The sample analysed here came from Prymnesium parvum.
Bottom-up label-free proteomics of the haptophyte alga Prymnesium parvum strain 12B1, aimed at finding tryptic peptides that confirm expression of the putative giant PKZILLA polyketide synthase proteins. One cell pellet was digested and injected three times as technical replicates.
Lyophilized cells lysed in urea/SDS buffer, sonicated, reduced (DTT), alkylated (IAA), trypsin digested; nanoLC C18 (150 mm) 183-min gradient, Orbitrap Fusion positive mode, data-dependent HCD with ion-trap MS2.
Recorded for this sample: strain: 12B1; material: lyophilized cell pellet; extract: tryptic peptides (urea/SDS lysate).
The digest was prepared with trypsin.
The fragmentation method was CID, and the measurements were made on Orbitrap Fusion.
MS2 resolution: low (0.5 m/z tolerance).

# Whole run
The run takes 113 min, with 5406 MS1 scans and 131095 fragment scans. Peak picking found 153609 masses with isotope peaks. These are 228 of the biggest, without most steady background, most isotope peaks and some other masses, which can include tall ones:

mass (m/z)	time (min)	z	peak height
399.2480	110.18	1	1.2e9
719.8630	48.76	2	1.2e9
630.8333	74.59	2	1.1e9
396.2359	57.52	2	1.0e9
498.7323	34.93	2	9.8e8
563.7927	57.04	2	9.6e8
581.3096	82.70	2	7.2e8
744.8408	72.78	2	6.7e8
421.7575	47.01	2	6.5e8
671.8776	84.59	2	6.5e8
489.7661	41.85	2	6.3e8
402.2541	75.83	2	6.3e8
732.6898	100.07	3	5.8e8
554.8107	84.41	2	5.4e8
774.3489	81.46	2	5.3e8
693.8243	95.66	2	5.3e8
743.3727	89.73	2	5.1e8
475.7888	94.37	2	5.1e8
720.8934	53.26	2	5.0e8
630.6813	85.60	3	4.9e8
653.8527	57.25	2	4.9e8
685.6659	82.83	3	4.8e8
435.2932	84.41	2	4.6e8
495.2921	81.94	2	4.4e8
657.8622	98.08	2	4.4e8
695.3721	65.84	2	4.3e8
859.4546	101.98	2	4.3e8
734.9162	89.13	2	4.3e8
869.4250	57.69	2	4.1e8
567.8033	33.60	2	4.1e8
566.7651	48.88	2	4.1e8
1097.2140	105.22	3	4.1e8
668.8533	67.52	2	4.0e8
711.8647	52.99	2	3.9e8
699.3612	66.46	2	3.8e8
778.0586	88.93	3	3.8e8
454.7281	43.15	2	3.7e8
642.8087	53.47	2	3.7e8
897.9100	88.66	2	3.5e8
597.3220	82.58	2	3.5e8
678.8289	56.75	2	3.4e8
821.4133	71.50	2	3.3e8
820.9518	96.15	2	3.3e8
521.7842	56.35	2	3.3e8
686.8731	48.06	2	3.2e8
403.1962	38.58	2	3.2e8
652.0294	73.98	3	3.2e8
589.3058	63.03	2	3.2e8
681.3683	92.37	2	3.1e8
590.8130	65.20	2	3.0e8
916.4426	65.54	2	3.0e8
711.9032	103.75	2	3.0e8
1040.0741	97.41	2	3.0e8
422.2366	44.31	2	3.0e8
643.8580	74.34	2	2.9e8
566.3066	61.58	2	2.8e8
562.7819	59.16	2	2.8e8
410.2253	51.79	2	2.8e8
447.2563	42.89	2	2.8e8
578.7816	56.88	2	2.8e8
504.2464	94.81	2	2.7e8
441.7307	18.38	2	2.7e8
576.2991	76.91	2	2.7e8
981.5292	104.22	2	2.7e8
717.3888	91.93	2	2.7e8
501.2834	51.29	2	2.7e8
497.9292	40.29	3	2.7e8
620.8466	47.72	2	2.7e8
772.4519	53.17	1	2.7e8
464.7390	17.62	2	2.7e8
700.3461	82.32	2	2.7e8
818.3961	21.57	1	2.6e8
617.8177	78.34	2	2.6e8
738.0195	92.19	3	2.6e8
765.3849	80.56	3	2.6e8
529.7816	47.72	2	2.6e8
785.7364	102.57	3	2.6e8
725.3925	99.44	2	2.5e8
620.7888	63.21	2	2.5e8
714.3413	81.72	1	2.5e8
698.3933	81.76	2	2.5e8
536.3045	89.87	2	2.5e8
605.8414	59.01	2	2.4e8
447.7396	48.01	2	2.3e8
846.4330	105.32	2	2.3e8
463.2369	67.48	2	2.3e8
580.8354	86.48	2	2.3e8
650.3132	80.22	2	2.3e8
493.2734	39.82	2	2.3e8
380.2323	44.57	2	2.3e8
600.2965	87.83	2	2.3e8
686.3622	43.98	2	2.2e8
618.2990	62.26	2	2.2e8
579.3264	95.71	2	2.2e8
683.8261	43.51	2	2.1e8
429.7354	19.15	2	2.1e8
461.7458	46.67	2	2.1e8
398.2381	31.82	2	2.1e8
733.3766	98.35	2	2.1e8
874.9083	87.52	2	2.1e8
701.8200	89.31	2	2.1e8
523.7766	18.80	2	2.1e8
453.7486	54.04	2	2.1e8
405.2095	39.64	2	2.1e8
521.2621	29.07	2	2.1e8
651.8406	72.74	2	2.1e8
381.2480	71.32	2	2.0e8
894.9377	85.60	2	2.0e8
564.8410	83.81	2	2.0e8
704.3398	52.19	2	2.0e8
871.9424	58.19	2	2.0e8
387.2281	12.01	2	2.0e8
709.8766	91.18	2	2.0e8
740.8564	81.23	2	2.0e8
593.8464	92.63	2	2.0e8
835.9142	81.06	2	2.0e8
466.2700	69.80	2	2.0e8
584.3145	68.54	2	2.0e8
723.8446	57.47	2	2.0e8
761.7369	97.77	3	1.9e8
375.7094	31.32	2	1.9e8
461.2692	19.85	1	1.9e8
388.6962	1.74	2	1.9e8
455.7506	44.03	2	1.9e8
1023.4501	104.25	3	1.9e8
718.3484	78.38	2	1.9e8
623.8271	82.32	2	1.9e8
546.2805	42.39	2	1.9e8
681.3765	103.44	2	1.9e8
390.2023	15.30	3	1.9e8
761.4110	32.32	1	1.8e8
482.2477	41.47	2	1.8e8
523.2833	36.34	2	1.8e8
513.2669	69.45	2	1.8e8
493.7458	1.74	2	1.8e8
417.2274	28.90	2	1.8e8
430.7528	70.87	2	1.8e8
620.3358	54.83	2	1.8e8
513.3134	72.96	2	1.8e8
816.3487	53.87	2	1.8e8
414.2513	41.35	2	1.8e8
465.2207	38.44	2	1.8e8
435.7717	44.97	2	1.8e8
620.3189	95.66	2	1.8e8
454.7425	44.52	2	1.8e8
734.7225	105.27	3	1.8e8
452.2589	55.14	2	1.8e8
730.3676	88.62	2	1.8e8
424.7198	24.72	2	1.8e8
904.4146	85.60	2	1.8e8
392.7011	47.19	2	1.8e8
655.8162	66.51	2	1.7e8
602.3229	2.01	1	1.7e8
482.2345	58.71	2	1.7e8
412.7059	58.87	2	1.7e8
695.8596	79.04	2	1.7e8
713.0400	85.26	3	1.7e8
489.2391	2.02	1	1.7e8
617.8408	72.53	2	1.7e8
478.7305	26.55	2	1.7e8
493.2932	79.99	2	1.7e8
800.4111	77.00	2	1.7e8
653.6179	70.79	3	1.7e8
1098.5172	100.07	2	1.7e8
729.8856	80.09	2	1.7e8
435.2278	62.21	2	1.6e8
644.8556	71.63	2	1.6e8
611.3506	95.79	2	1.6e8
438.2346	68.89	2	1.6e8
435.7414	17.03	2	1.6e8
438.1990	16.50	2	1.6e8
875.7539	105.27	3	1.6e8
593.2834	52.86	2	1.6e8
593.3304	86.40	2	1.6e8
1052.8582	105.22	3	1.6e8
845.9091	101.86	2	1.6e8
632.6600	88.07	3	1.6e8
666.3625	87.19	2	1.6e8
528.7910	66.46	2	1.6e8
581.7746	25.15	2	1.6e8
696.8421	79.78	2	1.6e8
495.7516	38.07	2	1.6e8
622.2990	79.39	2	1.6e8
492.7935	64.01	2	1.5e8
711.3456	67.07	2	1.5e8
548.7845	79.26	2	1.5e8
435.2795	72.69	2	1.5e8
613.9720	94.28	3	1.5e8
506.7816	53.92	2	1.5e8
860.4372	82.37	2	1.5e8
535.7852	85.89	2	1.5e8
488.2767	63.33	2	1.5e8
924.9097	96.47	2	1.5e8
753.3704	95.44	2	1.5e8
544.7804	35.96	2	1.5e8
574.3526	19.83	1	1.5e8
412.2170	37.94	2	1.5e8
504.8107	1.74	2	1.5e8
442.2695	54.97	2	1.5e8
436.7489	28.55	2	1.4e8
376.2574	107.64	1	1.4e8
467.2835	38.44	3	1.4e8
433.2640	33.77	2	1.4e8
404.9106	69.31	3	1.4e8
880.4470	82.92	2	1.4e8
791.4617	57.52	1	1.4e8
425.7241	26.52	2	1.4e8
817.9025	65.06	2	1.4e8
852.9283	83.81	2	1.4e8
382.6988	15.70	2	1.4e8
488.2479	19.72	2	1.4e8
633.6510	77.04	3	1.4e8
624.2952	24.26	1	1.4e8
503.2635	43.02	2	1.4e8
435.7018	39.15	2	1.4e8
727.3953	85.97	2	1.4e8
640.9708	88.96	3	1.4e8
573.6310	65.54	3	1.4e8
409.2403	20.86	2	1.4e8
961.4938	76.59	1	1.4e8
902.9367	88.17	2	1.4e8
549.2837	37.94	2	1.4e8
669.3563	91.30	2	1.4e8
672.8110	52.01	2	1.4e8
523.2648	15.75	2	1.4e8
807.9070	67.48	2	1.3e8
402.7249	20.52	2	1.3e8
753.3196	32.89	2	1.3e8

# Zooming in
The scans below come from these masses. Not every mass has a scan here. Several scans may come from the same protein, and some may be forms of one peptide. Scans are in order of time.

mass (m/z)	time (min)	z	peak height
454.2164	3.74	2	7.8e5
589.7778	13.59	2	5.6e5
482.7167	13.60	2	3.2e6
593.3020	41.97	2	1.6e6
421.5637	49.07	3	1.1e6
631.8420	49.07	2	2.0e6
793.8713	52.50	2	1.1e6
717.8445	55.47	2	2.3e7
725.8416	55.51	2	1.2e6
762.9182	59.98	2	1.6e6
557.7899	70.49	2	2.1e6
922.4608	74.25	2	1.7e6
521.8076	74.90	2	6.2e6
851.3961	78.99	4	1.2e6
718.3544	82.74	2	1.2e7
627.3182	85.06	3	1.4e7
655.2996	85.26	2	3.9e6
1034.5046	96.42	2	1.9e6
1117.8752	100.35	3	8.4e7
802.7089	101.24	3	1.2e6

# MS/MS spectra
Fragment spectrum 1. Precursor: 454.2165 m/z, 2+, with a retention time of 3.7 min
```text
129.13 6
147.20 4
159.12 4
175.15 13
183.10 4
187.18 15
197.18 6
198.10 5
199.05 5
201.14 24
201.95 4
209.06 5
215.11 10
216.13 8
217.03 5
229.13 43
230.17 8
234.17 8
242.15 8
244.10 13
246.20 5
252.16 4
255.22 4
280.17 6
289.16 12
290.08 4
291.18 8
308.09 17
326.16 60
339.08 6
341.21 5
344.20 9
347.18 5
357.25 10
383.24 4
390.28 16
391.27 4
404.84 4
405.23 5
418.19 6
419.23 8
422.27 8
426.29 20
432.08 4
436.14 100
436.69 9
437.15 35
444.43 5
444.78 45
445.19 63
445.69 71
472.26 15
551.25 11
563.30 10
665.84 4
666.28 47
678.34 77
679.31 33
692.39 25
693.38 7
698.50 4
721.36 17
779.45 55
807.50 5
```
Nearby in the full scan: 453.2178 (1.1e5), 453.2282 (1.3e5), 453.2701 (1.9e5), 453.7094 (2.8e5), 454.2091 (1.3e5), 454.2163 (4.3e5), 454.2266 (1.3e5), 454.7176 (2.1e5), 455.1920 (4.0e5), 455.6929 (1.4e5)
Shortlist:
1. KLDDTC[Carbamidomethyl]R, high, 98%
Fragment matches:
175.15: y_1
242.15: b_2
357.25: b_3
390.28: y_6 2+
418.19: y_3-H2O
419.23: y_3-NH3
436.14: y_3
445.19: p-H2O 2+
472.26: b_4
551.25: y_4
666.28: y_5
779.45: y_6

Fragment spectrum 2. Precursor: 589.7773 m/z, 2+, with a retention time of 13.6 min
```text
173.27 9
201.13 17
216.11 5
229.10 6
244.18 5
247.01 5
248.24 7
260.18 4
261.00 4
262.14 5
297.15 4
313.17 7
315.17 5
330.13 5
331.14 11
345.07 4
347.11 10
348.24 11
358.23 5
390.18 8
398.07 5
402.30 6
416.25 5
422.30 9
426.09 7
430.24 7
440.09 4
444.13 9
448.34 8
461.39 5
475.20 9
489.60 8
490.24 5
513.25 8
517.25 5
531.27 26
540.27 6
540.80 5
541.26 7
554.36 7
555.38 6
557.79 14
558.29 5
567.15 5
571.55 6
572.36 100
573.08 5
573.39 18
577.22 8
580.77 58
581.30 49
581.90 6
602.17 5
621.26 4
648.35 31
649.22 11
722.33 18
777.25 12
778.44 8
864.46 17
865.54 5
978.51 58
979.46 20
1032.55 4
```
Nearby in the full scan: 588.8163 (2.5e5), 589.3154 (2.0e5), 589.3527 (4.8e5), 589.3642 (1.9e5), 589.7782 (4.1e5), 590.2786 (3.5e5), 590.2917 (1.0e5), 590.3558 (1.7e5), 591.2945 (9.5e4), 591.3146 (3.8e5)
Shortlist:
1. VTNSEAEEATK, high, 99%
Fragment matches:
173.27: a_2
201.13: b_2
248.24: y_2
297.15: b_3-H2O
315.17: b_3
402.30: b_4
430.24: y_4-H2O
448.34: y_4
513.25: b_5-H2O
531.27: b_5
540.27: y_10 2+
577.22: y_5
580.77: p-H2O 2+
602.17: b_6
648.35: y_6
649.22: y_6 isotope
777.25: y_7
778.44: y_7 isotope
864.46: y_8
865.54: y_8 isotope
978.51: y_9
979.46: y_9 isotope
1032.55: b_10

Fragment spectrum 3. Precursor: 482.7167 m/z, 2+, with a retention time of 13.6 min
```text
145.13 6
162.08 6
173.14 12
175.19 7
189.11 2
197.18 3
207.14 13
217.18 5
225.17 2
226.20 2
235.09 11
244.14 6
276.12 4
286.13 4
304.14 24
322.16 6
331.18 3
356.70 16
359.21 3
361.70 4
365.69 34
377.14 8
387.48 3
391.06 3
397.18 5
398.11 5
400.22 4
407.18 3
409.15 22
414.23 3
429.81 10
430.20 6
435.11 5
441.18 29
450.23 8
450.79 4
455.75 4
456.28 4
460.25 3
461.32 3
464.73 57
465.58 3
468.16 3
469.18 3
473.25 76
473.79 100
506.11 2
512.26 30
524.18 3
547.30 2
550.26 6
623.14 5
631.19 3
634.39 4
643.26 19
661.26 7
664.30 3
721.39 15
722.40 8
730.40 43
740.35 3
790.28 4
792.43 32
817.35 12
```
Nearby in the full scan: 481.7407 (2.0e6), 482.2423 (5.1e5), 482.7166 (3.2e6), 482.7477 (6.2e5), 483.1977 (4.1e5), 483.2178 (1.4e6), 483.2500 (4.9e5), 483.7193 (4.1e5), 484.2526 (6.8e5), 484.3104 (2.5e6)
Shortlist:
1. FSSMAHER, high, 99%
Fragment matches:
175.19: y_1
207.14: a_2
217.18: b_2-H2O
235.09: b_2
286.13: y_2-H2O
304.14: y_2 or b_3-H2O
322.16: b_3
356.70: y_6-H2O 2+
365.69: y_6 2+
409.15: y_7 2+
435.11: b_4-H2O
441.18: y_3
473.79: p-H2O 2+
506.11: b_5-H2O
512.26: y_4
524.18: b_5
643.26: y_5
661.26: b_6
730.40: y_6
790.28: b_7
817.35: y_7

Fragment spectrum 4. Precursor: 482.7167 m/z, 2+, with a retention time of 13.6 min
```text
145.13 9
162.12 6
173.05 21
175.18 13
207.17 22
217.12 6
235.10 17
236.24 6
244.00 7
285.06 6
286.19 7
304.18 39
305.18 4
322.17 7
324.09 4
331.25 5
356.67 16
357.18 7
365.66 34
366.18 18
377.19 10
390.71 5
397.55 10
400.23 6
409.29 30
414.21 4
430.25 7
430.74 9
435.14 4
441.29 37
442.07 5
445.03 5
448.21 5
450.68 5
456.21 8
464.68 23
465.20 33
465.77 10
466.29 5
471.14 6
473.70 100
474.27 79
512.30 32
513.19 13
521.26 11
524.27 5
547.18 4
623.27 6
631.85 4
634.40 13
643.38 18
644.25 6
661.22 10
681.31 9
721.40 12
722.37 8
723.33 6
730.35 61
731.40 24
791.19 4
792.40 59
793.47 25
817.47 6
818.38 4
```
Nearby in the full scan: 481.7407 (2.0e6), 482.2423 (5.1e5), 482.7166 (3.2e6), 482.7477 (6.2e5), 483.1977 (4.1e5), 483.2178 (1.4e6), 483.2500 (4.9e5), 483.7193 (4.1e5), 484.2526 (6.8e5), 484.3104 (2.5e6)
The same precursor as scan 3 and at about the same time. Recurring here: that scan's y_1, y_3, y_4, y_5, y_6, y_6 2+, y_7 and y_7 2+.
Shortlist:
1. FSSMAHER, high, 99%
Fragment matches:
175.18: y_1
207.17: a_2
217.12: b_2-H2O
235.10: b_2
286.19: y_2-H2O
304.18: y_2
322.17: b_3
356.67: y_6-H2O 2+
365.66: y_6 2+
409.29: y_7 2+
435.14: b_4-H2O
441.29: y_3
473.70: p-H2O 2+
512.30: y_4
513.19: y_4 isotope
524.27: b_5
643.38: y_5
644.25: y_5 isotope
661.22: b_6
730.35: y_6
731.40: y_6 isotope
817.47: y_7

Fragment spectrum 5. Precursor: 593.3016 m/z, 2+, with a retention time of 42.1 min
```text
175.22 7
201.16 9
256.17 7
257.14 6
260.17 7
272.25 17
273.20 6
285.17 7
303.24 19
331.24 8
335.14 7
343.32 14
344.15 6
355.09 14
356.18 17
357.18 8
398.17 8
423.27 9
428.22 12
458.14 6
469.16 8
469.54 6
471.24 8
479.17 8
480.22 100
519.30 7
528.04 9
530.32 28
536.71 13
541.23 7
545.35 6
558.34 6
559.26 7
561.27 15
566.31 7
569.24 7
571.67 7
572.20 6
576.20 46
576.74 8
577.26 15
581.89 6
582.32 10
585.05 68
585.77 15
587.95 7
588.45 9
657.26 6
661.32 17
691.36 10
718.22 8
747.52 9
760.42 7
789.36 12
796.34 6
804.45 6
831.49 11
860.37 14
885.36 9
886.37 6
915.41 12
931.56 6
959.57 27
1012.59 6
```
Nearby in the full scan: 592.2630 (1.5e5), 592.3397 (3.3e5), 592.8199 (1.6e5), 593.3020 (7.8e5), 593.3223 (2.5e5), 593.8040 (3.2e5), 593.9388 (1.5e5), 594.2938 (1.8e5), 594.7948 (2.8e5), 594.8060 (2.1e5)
Shortlist:
1. LAAAAAC[Carbamidomethyl]VDAPR, fairly high, 90%
Fragment matches:
175.22: y_1
256.17: b_3
272.25: y_2
343.32: y_3
398.17: b_5
458.14: y_4
469.16: b_6
536.71: y_11 2+

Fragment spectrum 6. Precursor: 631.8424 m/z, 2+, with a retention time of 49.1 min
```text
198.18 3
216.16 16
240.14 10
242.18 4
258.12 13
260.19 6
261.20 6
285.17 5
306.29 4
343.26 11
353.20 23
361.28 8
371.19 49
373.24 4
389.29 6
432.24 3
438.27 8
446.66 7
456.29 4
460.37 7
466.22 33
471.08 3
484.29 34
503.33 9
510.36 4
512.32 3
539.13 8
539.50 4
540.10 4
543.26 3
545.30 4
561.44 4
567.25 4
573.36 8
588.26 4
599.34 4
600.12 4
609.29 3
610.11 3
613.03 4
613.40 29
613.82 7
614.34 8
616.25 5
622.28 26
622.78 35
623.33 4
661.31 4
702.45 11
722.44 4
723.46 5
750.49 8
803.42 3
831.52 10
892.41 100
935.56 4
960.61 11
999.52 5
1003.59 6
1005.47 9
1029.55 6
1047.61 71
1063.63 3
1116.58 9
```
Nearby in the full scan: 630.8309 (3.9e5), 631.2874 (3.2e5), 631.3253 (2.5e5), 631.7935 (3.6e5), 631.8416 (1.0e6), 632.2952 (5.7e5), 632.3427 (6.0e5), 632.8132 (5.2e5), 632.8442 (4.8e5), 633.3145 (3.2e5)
Shortlist:
1. SKSEEEISLLK, high, 99%
Fragment matches:
198.18: b_2-H2O
216.16: b_2
242.18: y_2-H2O
260.19: y_2
285.17: b_3-H2O
373.24: y_3
432.24: b_4
460.37: y_4
543.26: b_5-H2O
573.36: y_5
622.78: p-H2O 2+
702.45: y_6
803.42: b_7
831.52: y_7
960.61: y_8
1003.59: b_9
1029.55: y_9-H2O
1047.61: y_9
1116.58: b_10

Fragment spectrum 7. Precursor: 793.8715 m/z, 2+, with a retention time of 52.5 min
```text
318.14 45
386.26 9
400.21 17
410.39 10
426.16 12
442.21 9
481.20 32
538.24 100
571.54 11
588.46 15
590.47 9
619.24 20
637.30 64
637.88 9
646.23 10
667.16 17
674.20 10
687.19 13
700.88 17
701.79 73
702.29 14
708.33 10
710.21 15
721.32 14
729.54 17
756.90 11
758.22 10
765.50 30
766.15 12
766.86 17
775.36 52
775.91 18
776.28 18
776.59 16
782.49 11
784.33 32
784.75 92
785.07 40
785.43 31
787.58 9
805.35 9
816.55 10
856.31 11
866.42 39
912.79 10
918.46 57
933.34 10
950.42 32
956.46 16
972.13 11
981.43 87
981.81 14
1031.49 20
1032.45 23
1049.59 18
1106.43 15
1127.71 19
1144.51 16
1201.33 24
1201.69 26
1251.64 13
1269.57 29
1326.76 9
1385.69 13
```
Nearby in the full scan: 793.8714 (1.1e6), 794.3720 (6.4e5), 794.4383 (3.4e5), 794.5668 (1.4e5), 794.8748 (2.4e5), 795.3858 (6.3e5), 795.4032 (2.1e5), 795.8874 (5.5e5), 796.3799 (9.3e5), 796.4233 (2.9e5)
Shortlist:
1. ALSNGYDTQVGYGGGK, high, 99%
Fragment matches:
318.14: y_4
386.26: b_4
426.16: b_5-NH3
481.20: y_5
538.24: y_6
619.24: y_7-H2O
637.30: y_7
701.79: y_14 2+
721.32: b_7
765.50: y_8
784.75: p-H2O 2+
805.35: b_8-NH3
866.42: y_9
933.34: b_9-NH3
950.42: b_9
981.43: y_10
1031.49: b_10-H2O
1032.45: b_10-NH3
1049.59: b_10
1106.43: b_11
1144.51: y_11
1251.64: b_12-H2O
1269.57: b_12

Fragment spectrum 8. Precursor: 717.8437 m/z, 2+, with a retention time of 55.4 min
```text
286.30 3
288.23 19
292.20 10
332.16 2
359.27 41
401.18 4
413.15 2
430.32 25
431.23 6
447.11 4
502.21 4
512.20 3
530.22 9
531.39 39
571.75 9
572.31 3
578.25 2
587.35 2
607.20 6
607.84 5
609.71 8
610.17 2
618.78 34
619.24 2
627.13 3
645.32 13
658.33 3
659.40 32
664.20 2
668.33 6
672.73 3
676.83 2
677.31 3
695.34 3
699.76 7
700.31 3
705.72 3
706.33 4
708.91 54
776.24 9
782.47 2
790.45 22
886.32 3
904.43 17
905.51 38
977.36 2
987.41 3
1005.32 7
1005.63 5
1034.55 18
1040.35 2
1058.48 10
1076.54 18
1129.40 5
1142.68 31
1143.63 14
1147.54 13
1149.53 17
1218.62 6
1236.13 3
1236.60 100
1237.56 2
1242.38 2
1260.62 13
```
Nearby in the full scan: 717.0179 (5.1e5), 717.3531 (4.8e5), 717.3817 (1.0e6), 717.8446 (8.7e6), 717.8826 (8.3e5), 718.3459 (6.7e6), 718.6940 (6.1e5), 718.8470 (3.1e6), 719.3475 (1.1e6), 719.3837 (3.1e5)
Shortlist:
1. VVSDEDMQTAALR, high, 99%
Fragment matches:
286.30: b_3
288.23: y_2
359.27: y_3
401.18: b_4
430.32: y_4
431.23: y_4 isotope
502.21: a_5
512.20: b_5-H2O
530.22: b_5
531.39: y_5
618.78: y_11 2+
645.32: b_6
659.40: y_6
668.33: y_12 2+
708.91: p-H2O 2+
776.24: b_7
790.45: y_7
886.32: b_8-H2O
904.43: b_8
905.51: y_8
987.41: b_9-H2O
1005.32: b_9
1034.55: y_9
1058.48: b_10-H2O
1076.54: b_10
1147.54: b_11
1149.53: y_10
1218.62: y_11-H2O
1236.60: y_11
1237.56: y_11 isotope
1260.62: b_12

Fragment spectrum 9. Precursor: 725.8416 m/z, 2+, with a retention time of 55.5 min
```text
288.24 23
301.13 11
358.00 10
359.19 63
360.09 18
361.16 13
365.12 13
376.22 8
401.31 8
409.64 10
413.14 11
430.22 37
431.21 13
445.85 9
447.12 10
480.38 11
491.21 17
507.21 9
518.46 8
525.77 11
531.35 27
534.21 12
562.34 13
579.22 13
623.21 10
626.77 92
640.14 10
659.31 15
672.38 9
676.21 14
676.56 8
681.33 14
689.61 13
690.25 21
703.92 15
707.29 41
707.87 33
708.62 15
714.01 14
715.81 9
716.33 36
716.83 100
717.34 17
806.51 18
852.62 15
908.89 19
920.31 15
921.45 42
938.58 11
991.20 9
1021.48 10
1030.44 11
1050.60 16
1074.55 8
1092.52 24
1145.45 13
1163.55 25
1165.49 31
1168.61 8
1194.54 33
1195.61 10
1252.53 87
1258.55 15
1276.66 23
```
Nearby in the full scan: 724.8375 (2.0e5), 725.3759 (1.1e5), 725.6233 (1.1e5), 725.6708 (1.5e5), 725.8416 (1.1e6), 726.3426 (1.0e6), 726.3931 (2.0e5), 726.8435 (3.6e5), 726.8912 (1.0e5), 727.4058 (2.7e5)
Against scan 8, this peptide measures about 16.00 Da heavier. Shared peaks include that scan's b_4, y_2, y_3, y_4, y_5 and y_6. Shifted by that mass: scan 8's b_8 to 920.31, b_9 to 1021.48, b_10 to 1092.52, b_11 to 1163.55, b_12 to 1276.66.
Shortlist:
1. VVSDEDM[Oxidation]QTAALR, high, 99%
Fragment matches:
288.24: y_2
359.19: y_3
360.09: y_3 isotope
401.31: b_4
430.22: y_4
431.21: y_4 isotope
525.77: y_9 2+
531.35: y_5
626.77: y_11 2+
659.31: y_6
676.56: y_12 2+
716.83: p-H2O 2+
806.51: y_7
920.31: b_8
921.45: y_8
1021.48: b_9
1050.60: y_9
1074.55: b_10-H2O
1092.52: b_10
1145.45: b_11-H2O
1163.55: b_11
1165.49: y_10
1252.53: y_11
1258.55: b_12-H2O
1276.66: b_12

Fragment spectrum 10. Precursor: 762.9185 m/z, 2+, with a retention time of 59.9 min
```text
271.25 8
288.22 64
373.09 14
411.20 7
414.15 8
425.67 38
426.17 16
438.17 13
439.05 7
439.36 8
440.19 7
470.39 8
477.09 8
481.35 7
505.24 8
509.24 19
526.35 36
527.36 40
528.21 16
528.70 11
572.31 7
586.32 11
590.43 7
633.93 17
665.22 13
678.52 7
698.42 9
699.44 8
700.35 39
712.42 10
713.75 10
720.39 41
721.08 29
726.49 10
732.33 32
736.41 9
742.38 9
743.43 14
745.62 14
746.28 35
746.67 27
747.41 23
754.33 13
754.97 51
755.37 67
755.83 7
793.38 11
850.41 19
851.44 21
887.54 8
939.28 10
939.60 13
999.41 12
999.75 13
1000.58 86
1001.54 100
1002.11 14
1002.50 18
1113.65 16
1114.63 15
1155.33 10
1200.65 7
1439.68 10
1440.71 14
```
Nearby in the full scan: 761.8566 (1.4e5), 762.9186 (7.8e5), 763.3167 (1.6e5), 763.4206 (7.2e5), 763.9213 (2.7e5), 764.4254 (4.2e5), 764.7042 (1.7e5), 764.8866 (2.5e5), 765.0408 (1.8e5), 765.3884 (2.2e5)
Shortlist: unidentified

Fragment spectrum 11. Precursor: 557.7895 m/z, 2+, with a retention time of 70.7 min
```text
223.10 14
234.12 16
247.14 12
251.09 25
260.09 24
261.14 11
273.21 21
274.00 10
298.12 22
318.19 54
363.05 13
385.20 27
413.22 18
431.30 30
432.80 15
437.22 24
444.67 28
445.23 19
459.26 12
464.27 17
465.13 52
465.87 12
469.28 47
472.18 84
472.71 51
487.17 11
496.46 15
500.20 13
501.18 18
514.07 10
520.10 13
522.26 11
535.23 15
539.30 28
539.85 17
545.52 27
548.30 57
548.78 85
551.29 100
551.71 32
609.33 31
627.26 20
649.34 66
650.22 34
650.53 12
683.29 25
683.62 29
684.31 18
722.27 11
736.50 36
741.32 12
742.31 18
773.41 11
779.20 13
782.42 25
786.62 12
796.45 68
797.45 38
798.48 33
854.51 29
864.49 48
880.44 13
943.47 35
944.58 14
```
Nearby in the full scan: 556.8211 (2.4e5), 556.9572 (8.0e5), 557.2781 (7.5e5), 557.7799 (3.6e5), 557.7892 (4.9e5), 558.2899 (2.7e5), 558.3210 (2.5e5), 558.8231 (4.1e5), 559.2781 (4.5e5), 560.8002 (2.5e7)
Shortlist:
1. SYQYEAILK, fairly high, 90%
Fragment matches:
223.10: a_2
251.09: b_2
260.09: y_2
432.80: y_7 2+
548.78: p-H2O 2+
736.50: y_6
742.31: b_6
864.49: y_7

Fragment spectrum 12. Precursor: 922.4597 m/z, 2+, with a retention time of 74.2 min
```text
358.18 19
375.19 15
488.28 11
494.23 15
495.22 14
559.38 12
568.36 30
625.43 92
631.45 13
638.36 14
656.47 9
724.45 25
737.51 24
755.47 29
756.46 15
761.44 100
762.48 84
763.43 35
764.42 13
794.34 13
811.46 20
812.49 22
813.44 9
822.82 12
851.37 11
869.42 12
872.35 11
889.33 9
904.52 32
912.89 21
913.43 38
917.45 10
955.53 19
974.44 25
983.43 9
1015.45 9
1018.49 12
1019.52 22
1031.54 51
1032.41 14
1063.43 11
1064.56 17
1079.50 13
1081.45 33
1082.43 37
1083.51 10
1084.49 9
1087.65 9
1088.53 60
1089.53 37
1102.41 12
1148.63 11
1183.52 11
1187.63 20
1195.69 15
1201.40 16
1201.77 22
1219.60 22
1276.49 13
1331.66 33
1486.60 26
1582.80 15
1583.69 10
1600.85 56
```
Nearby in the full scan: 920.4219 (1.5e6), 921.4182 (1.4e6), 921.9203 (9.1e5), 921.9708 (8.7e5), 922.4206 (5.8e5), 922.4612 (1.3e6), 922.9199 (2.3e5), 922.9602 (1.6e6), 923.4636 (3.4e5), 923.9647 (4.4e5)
Shortlist:
1. ANITLSC[Carbamidomethyl]EGSSVGPLNPK, high, 99%
Fragment matches:
358.18: y_3
568.36: y_5
625.43: y_6
724.45: y_7
811.46: y_8
872.35: b_8-NH3
889.33: b_8
913.43: p-H2O 2+
955.53: y_10
1015.45: b_10-H2O
1102.41: b_11-H2O
1219.60: b_12
1276.49: b_13
1331.66: y_13
1486.60: b_15
1582.80: b_16-H2O
1583.69: b_16-H2O isotope
1600.85: b_16

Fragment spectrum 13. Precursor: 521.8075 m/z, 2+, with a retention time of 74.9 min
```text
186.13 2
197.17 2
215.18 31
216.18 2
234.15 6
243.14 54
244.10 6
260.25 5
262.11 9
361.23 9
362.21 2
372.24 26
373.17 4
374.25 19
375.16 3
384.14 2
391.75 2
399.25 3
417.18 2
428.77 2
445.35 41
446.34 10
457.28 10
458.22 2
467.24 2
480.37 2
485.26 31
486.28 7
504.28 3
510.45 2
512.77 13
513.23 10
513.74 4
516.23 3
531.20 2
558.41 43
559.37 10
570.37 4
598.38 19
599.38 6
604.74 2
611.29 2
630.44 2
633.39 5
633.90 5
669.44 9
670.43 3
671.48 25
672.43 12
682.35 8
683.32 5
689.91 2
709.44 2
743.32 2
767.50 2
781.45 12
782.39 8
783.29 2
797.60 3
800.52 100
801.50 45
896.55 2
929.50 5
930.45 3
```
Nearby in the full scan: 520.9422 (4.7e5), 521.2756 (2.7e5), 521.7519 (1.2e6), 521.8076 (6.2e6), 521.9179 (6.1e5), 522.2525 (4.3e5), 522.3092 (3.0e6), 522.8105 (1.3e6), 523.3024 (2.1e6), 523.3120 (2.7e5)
Shortlist:
1. LEEIIANLK, high, 99%
Fragment matches:
215.18: a_2
243.14: b_2
260.25: y_2
372.24: b_3
373.17: b_3 isotope
374.25: y_3
375.16: y_3 isotope
445.35: y_4
446.34: y_4 isotope
457.28: a_4
467.24: b_4-H2O
485.26: b_4
486.28: b_4 isotope
512.77: p-H2O 2+
558.41: y_5
559.37: y_5 isotope
570.37: a_5
598.38: b_5
599.38: b_5 isotope
669.44: b_6
670.43: b_6 isotope
671.48: y_6
672.43: y_6 isotope
800.52: y_7
801.50: y_7 isotope
896.55: b_8
929.50: y_8
930.45: y_8 isotope

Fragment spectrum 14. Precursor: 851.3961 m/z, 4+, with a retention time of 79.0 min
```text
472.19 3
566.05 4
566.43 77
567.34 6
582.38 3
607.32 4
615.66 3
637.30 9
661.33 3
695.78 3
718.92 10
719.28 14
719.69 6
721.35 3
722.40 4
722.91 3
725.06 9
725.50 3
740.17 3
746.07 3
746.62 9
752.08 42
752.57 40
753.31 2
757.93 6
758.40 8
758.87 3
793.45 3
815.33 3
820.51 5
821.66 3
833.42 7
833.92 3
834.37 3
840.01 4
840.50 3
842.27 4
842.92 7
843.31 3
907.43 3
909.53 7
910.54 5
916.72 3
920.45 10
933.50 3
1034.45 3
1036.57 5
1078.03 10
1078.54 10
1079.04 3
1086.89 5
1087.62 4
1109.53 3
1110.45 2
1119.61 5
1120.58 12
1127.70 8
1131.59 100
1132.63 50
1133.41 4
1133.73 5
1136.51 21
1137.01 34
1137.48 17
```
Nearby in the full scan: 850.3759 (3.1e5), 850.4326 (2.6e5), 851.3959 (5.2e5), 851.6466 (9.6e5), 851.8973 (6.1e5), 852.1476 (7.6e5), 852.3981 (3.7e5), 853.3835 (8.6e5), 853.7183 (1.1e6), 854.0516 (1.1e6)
Shortlist:
1. TIFHSHFPNNNYGNGIEETVPGGPSVAC[Carbamidomethyl]STAK, fairly high, 90%
Fragment matches:
566.43: y_5 or y_12 2+
637.30: y_6
719.28: y_7-NH3 or b_19-H2O 3+
725.06: b_19 3+
920.45: y_9
1034.45: y_11
1078.03: b_19-H2O 2+
1127.70: b_20-H2O 2+
1131.59: y_12
1132.63: y_12 isotope
1137.01: b_20 2+

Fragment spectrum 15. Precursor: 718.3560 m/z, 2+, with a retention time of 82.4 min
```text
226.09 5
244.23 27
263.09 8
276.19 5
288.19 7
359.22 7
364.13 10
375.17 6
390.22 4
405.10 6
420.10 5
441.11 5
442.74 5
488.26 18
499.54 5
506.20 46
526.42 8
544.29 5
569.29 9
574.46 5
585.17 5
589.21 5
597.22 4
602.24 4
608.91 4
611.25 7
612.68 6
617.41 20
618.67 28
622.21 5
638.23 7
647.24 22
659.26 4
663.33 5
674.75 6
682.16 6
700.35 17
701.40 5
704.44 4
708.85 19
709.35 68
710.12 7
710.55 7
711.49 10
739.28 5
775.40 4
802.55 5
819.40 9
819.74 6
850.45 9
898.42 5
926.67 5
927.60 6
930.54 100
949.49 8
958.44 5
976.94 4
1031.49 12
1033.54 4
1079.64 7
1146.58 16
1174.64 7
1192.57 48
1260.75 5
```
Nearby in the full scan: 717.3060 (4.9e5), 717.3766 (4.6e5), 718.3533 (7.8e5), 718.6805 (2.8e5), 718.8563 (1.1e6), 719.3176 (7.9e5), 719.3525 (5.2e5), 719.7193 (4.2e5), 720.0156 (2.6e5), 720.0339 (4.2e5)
Shortlist:
1. AAFDTPDTPYLPK, high, 99%
Fragment matches:
226.09: y_2-H2O
244.23: y_2
405.10: b_4
488.26: b_5-H2O
506.20: b_5
617.41: y_5
647.24: y_11 2+
700.35: b_7-H2O
709.35: p-H2O 2+
819.40: b_8
898.42: b_9-H2O
930.54: y_8
1031.49: y_9
1079.64: b_10
1146.58: y_10
1174.64: b_11-H2O
1192.57: b_11

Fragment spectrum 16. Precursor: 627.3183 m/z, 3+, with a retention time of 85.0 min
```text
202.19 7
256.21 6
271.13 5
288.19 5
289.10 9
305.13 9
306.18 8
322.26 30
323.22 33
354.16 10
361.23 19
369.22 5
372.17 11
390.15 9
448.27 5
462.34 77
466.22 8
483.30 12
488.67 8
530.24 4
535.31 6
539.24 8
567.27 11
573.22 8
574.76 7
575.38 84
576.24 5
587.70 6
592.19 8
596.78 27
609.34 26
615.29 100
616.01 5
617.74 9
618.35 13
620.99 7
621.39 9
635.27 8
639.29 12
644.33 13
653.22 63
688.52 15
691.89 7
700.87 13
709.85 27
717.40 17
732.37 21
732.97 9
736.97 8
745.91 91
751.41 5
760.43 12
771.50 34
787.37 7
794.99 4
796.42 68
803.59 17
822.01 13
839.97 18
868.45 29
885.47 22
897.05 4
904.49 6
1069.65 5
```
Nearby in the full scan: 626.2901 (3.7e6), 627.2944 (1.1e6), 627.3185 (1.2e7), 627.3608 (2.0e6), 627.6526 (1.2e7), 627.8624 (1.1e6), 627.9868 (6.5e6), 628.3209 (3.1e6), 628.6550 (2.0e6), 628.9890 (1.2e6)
Shortlist: not identified

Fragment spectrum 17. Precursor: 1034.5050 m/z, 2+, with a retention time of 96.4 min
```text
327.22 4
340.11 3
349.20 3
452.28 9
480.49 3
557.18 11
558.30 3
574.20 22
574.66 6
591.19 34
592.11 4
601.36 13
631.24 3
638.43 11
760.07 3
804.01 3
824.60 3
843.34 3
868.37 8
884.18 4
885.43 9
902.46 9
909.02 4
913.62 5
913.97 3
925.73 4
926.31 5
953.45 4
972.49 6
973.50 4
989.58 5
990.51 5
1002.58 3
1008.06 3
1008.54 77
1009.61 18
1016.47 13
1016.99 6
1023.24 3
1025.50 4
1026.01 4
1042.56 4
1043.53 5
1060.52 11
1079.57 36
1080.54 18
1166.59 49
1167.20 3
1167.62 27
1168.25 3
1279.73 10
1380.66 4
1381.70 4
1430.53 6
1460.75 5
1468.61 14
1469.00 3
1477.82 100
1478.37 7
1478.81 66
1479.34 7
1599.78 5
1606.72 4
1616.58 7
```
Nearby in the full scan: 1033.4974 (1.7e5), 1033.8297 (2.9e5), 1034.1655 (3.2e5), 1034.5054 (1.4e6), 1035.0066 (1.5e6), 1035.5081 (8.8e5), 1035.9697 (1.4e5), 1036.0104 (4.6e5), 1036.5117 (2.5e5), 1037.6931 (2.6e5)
Shortlist:
1. YANNQPTLSAPSWSVSAFK, high, 99%
Fragment matches:
349.20: b_3
452.28: y_4
574.20: b_5-NH3
591.19: b_5
592.11: b_5 isotope
638.43: y_6
824.60: y_7
885.43: b_8-NH3
902.46: b_8
972.49: b_9-NH3
973.50: b_9-NH3 isotope
989.58: b_9
990.51: y_9-H2O
1008.54: y_9
1009.61: y_9 isotope
1025.50: p-H2O 2+
1042.56: b_10-H2O
1043.53: b_10-NH3
1060.52: b_10
1079.57: y_10
1080.54: y_10 isotope
1166.59: y_11
1279.73: y_12
1380.66: y_13
1381.70: y_13 isotope
1460.75: y_14-NH3
1477.82: y_14
1599.78: b_15-NH3

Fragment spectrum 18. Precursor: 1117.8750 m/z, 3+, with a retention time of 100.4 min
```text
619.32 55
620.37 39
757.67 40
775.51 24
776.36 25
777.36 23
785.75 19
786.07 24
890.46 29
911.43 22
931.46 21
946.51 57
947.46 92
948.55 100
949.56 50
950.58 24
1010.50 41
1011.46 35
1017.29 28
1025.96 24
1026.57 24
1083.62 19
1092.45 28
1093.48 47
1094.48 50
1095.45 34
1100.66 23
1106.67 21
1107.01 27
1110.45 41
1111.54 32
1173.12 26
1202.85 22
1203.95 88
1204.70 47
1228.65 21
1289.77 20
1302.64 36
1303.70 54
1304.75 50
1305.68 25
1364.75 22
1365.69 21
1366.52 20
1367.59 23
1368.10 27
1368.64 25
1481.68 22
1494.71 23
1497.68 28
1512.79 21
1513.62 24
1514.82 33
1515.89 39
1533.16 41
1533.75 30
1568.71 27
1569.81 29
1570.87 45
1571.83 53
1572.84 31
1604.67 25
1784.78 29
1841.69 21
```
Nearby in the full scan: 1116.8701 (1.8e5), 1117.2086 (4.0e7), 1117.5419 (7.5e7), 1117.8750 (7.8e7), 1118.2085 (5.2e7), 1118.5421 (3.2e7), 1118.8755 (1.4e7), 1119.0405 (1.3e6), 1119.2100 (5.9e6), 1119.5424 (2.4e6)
Shortlist:
1. GPFVAFRLPDLLGASAEELNTELM[Oxidation]QDMNTR, very low, 20%
2. C[Pyro-carbamidomethyl]TFASSHFVSHLTLVLADAADALVAYTSSSAR, very low, 10%
More than one peptide fits the precursor and some of the fragments.
Fragment matches (first sequence):
619.32: b_6
775.51: b_7
911.43: y_7
1083.62: b_10-NH3
1100.66: b_10
1367.59: y_24 2+
1368.64: y_11
1481.68: y_12

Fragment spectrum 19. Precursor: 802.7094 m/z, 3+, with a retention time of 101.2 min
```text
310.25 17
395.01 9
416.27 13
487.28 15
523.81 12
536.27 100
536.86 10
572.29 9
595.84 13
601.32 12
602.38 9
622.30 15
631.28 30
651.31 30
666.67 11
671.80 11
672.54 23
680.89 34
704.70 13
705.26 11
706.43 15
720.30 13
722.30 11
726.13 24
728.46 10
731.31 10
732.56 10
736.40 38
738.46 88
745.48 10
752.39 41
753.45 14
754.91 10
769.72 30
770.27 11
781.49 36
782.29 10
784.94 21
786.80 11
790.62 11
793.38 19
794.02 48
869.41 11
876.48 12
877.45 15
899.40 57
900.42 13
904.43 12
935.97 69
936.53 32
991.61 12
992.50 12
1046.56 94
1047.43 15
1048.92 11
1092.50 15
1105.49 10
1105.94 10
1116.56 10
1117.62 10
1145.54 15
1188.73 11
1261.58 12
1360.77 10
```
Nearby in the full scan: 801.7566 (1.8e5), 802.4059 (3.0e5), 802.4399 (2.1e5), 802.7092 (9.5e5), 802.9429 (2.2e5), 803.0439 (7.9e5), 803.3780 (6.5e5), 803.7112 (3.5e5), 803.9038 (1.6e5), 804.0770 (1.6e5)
Shortlist:
1. VPFLDKDM[Oxidation]LDAVM[Oxidation]FTDPEYK, high, 99%
Fragment matches:
310.25: y_2
523.81: y_8 2+
536.27: y_4
572.29: b_5
595.84: b_10 2+
622.30: b_11-H2O 2+
631.28: b_11 2+
651.31: y_5
680.89: b_12 2+
745.48: b_13-H2O 2+
752.39: y_6
753.45: y_6 isotope
869.41: b_15-H2O 2+
899.40: y_7
900.42: y_7 isotope
935.97: b_16 2+
1046.56: y_8
1047.43: y_8 isotope
1048.92: b_18 2+
1105.49: y_18 2+
1145.54: y_9
1261.58: b_11
1360.77: b_12

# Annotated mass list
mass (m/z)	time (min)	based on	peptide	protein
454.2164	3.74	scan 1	KLDDTC[Carbamidomethyl]R	Altered inheritance of mitochondria protein 24, mitochondrial (A0AB34JKW5)
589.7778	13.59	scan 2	VTNSEAEEATK	Bile salt export pump (A0AB34JN13)
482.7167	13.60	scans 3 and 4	FSSMAHER	asparagine synthase (glutamine-hydrolyzing) (A0AB34JMG7)
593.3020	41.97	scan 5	LAAAAAC[Carbamidomethyl]VDAPR	DAAF9 N-terminal domain-containing protein (A0AB34IJ00)
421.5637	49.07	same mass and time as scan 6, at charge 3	SKSEEEISLLK	Eukaryotic translation initiation factor 3 subunit L (A0AB34K781)
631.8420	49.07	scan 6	SKSEEEISLLK	Eukaryotic translation initiation factor 3 subunit L (A0AB34K781)
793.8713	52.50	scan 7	ALSNGYDTQVGYGGGK	Bile salt export pump (A0AB34JN13)
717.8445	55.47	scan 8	VVSDEDMQTAALR	asparagine synthase (glutamine-hydrolyzing) (A0AB34JMG7)
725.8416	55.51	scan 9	VVSDEDM[Oxidation]QTAALR	asparagine synthase (glutamine-hydrolyzing) (A0AB34JMG7)
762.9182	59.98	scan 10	unknown	-
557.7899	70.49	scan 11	SYQYEAILK	Eukaryotic translation initiation factor 3 subunit L (A0AB34K781)
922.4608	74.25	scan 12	ANITLSC[Carbamidomethyl]EGSSVGPLNPK	Altered inheritance of mitochondria protein 24, mitochondrial (A0AB34JKW5)
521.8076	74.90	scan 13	LEEIIANLK	Eukaryotic translation initiation factor 3 subunit L (A0AB34K781)
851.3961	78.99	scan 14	TIFHSHFPNNNYGNGIEETVPGGPSVAC[Carbamidomethyl]STAK	asparagine synthase (glutamine-hydrolyzing) (A0AB34JMG7)
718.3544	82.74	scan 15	AAFDTPDTPYLPK	asparagine synthase (glutamine-hydrolyzing) (A0AB34JMG7)
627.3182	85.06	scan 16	unknown	-
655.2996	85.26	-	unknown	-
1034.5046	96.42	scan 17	YANNQPTLSAPSWSVSAFK	Altered inheritance of mitochondria protein 24, mitochondrial (A0AB34JKW5)
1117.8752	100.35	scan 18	GPFVAFRLPDLLGASAEELNTELM[Oxidation]QDMNTR (only a guess)	-
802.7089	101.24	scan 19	VPFLDKDM[Oxidation]LDAVM[Oxidation]FTDPEYK	asparagine synthase (glutamine-hydrolyzing) (A0AB34JMG7)

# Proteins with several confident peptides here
- Scans 1, 12 and 17: 3 peptides of Altered inheritance of mitochondria protein 24, mitochondrial (AB1Y20_017561, A0AB34JKW5). These scans cover residues 208-226, 255-261 and 291-308 of its 317 residues.
- Scans 2 and 7: 2 peptides of Bile salt export pump (AB1Y20_017390, A0AB34JN13). These scans cover residues 641-656 and 860-870 of its 1480 residues.
- Scans 3, 4, 8, 9, 14, 15 and 19: 5 peptides of asparagine synthase (glutamine-hydrolyzing) (AB1Y20_021799, A0AB34JMG7). These scans cover residues 87-94, 445-464, 482-494, 523-535 and 551-582 of its 610 residues.
- Scans 6, 11 and 13: 3 peptides of Eukaryotic translation initiation factor 3 subunit L (AB1Y20_000897, A0AB34K781). These scans cover residues 187-197, 331-339 and 530-538 of its 538 residues.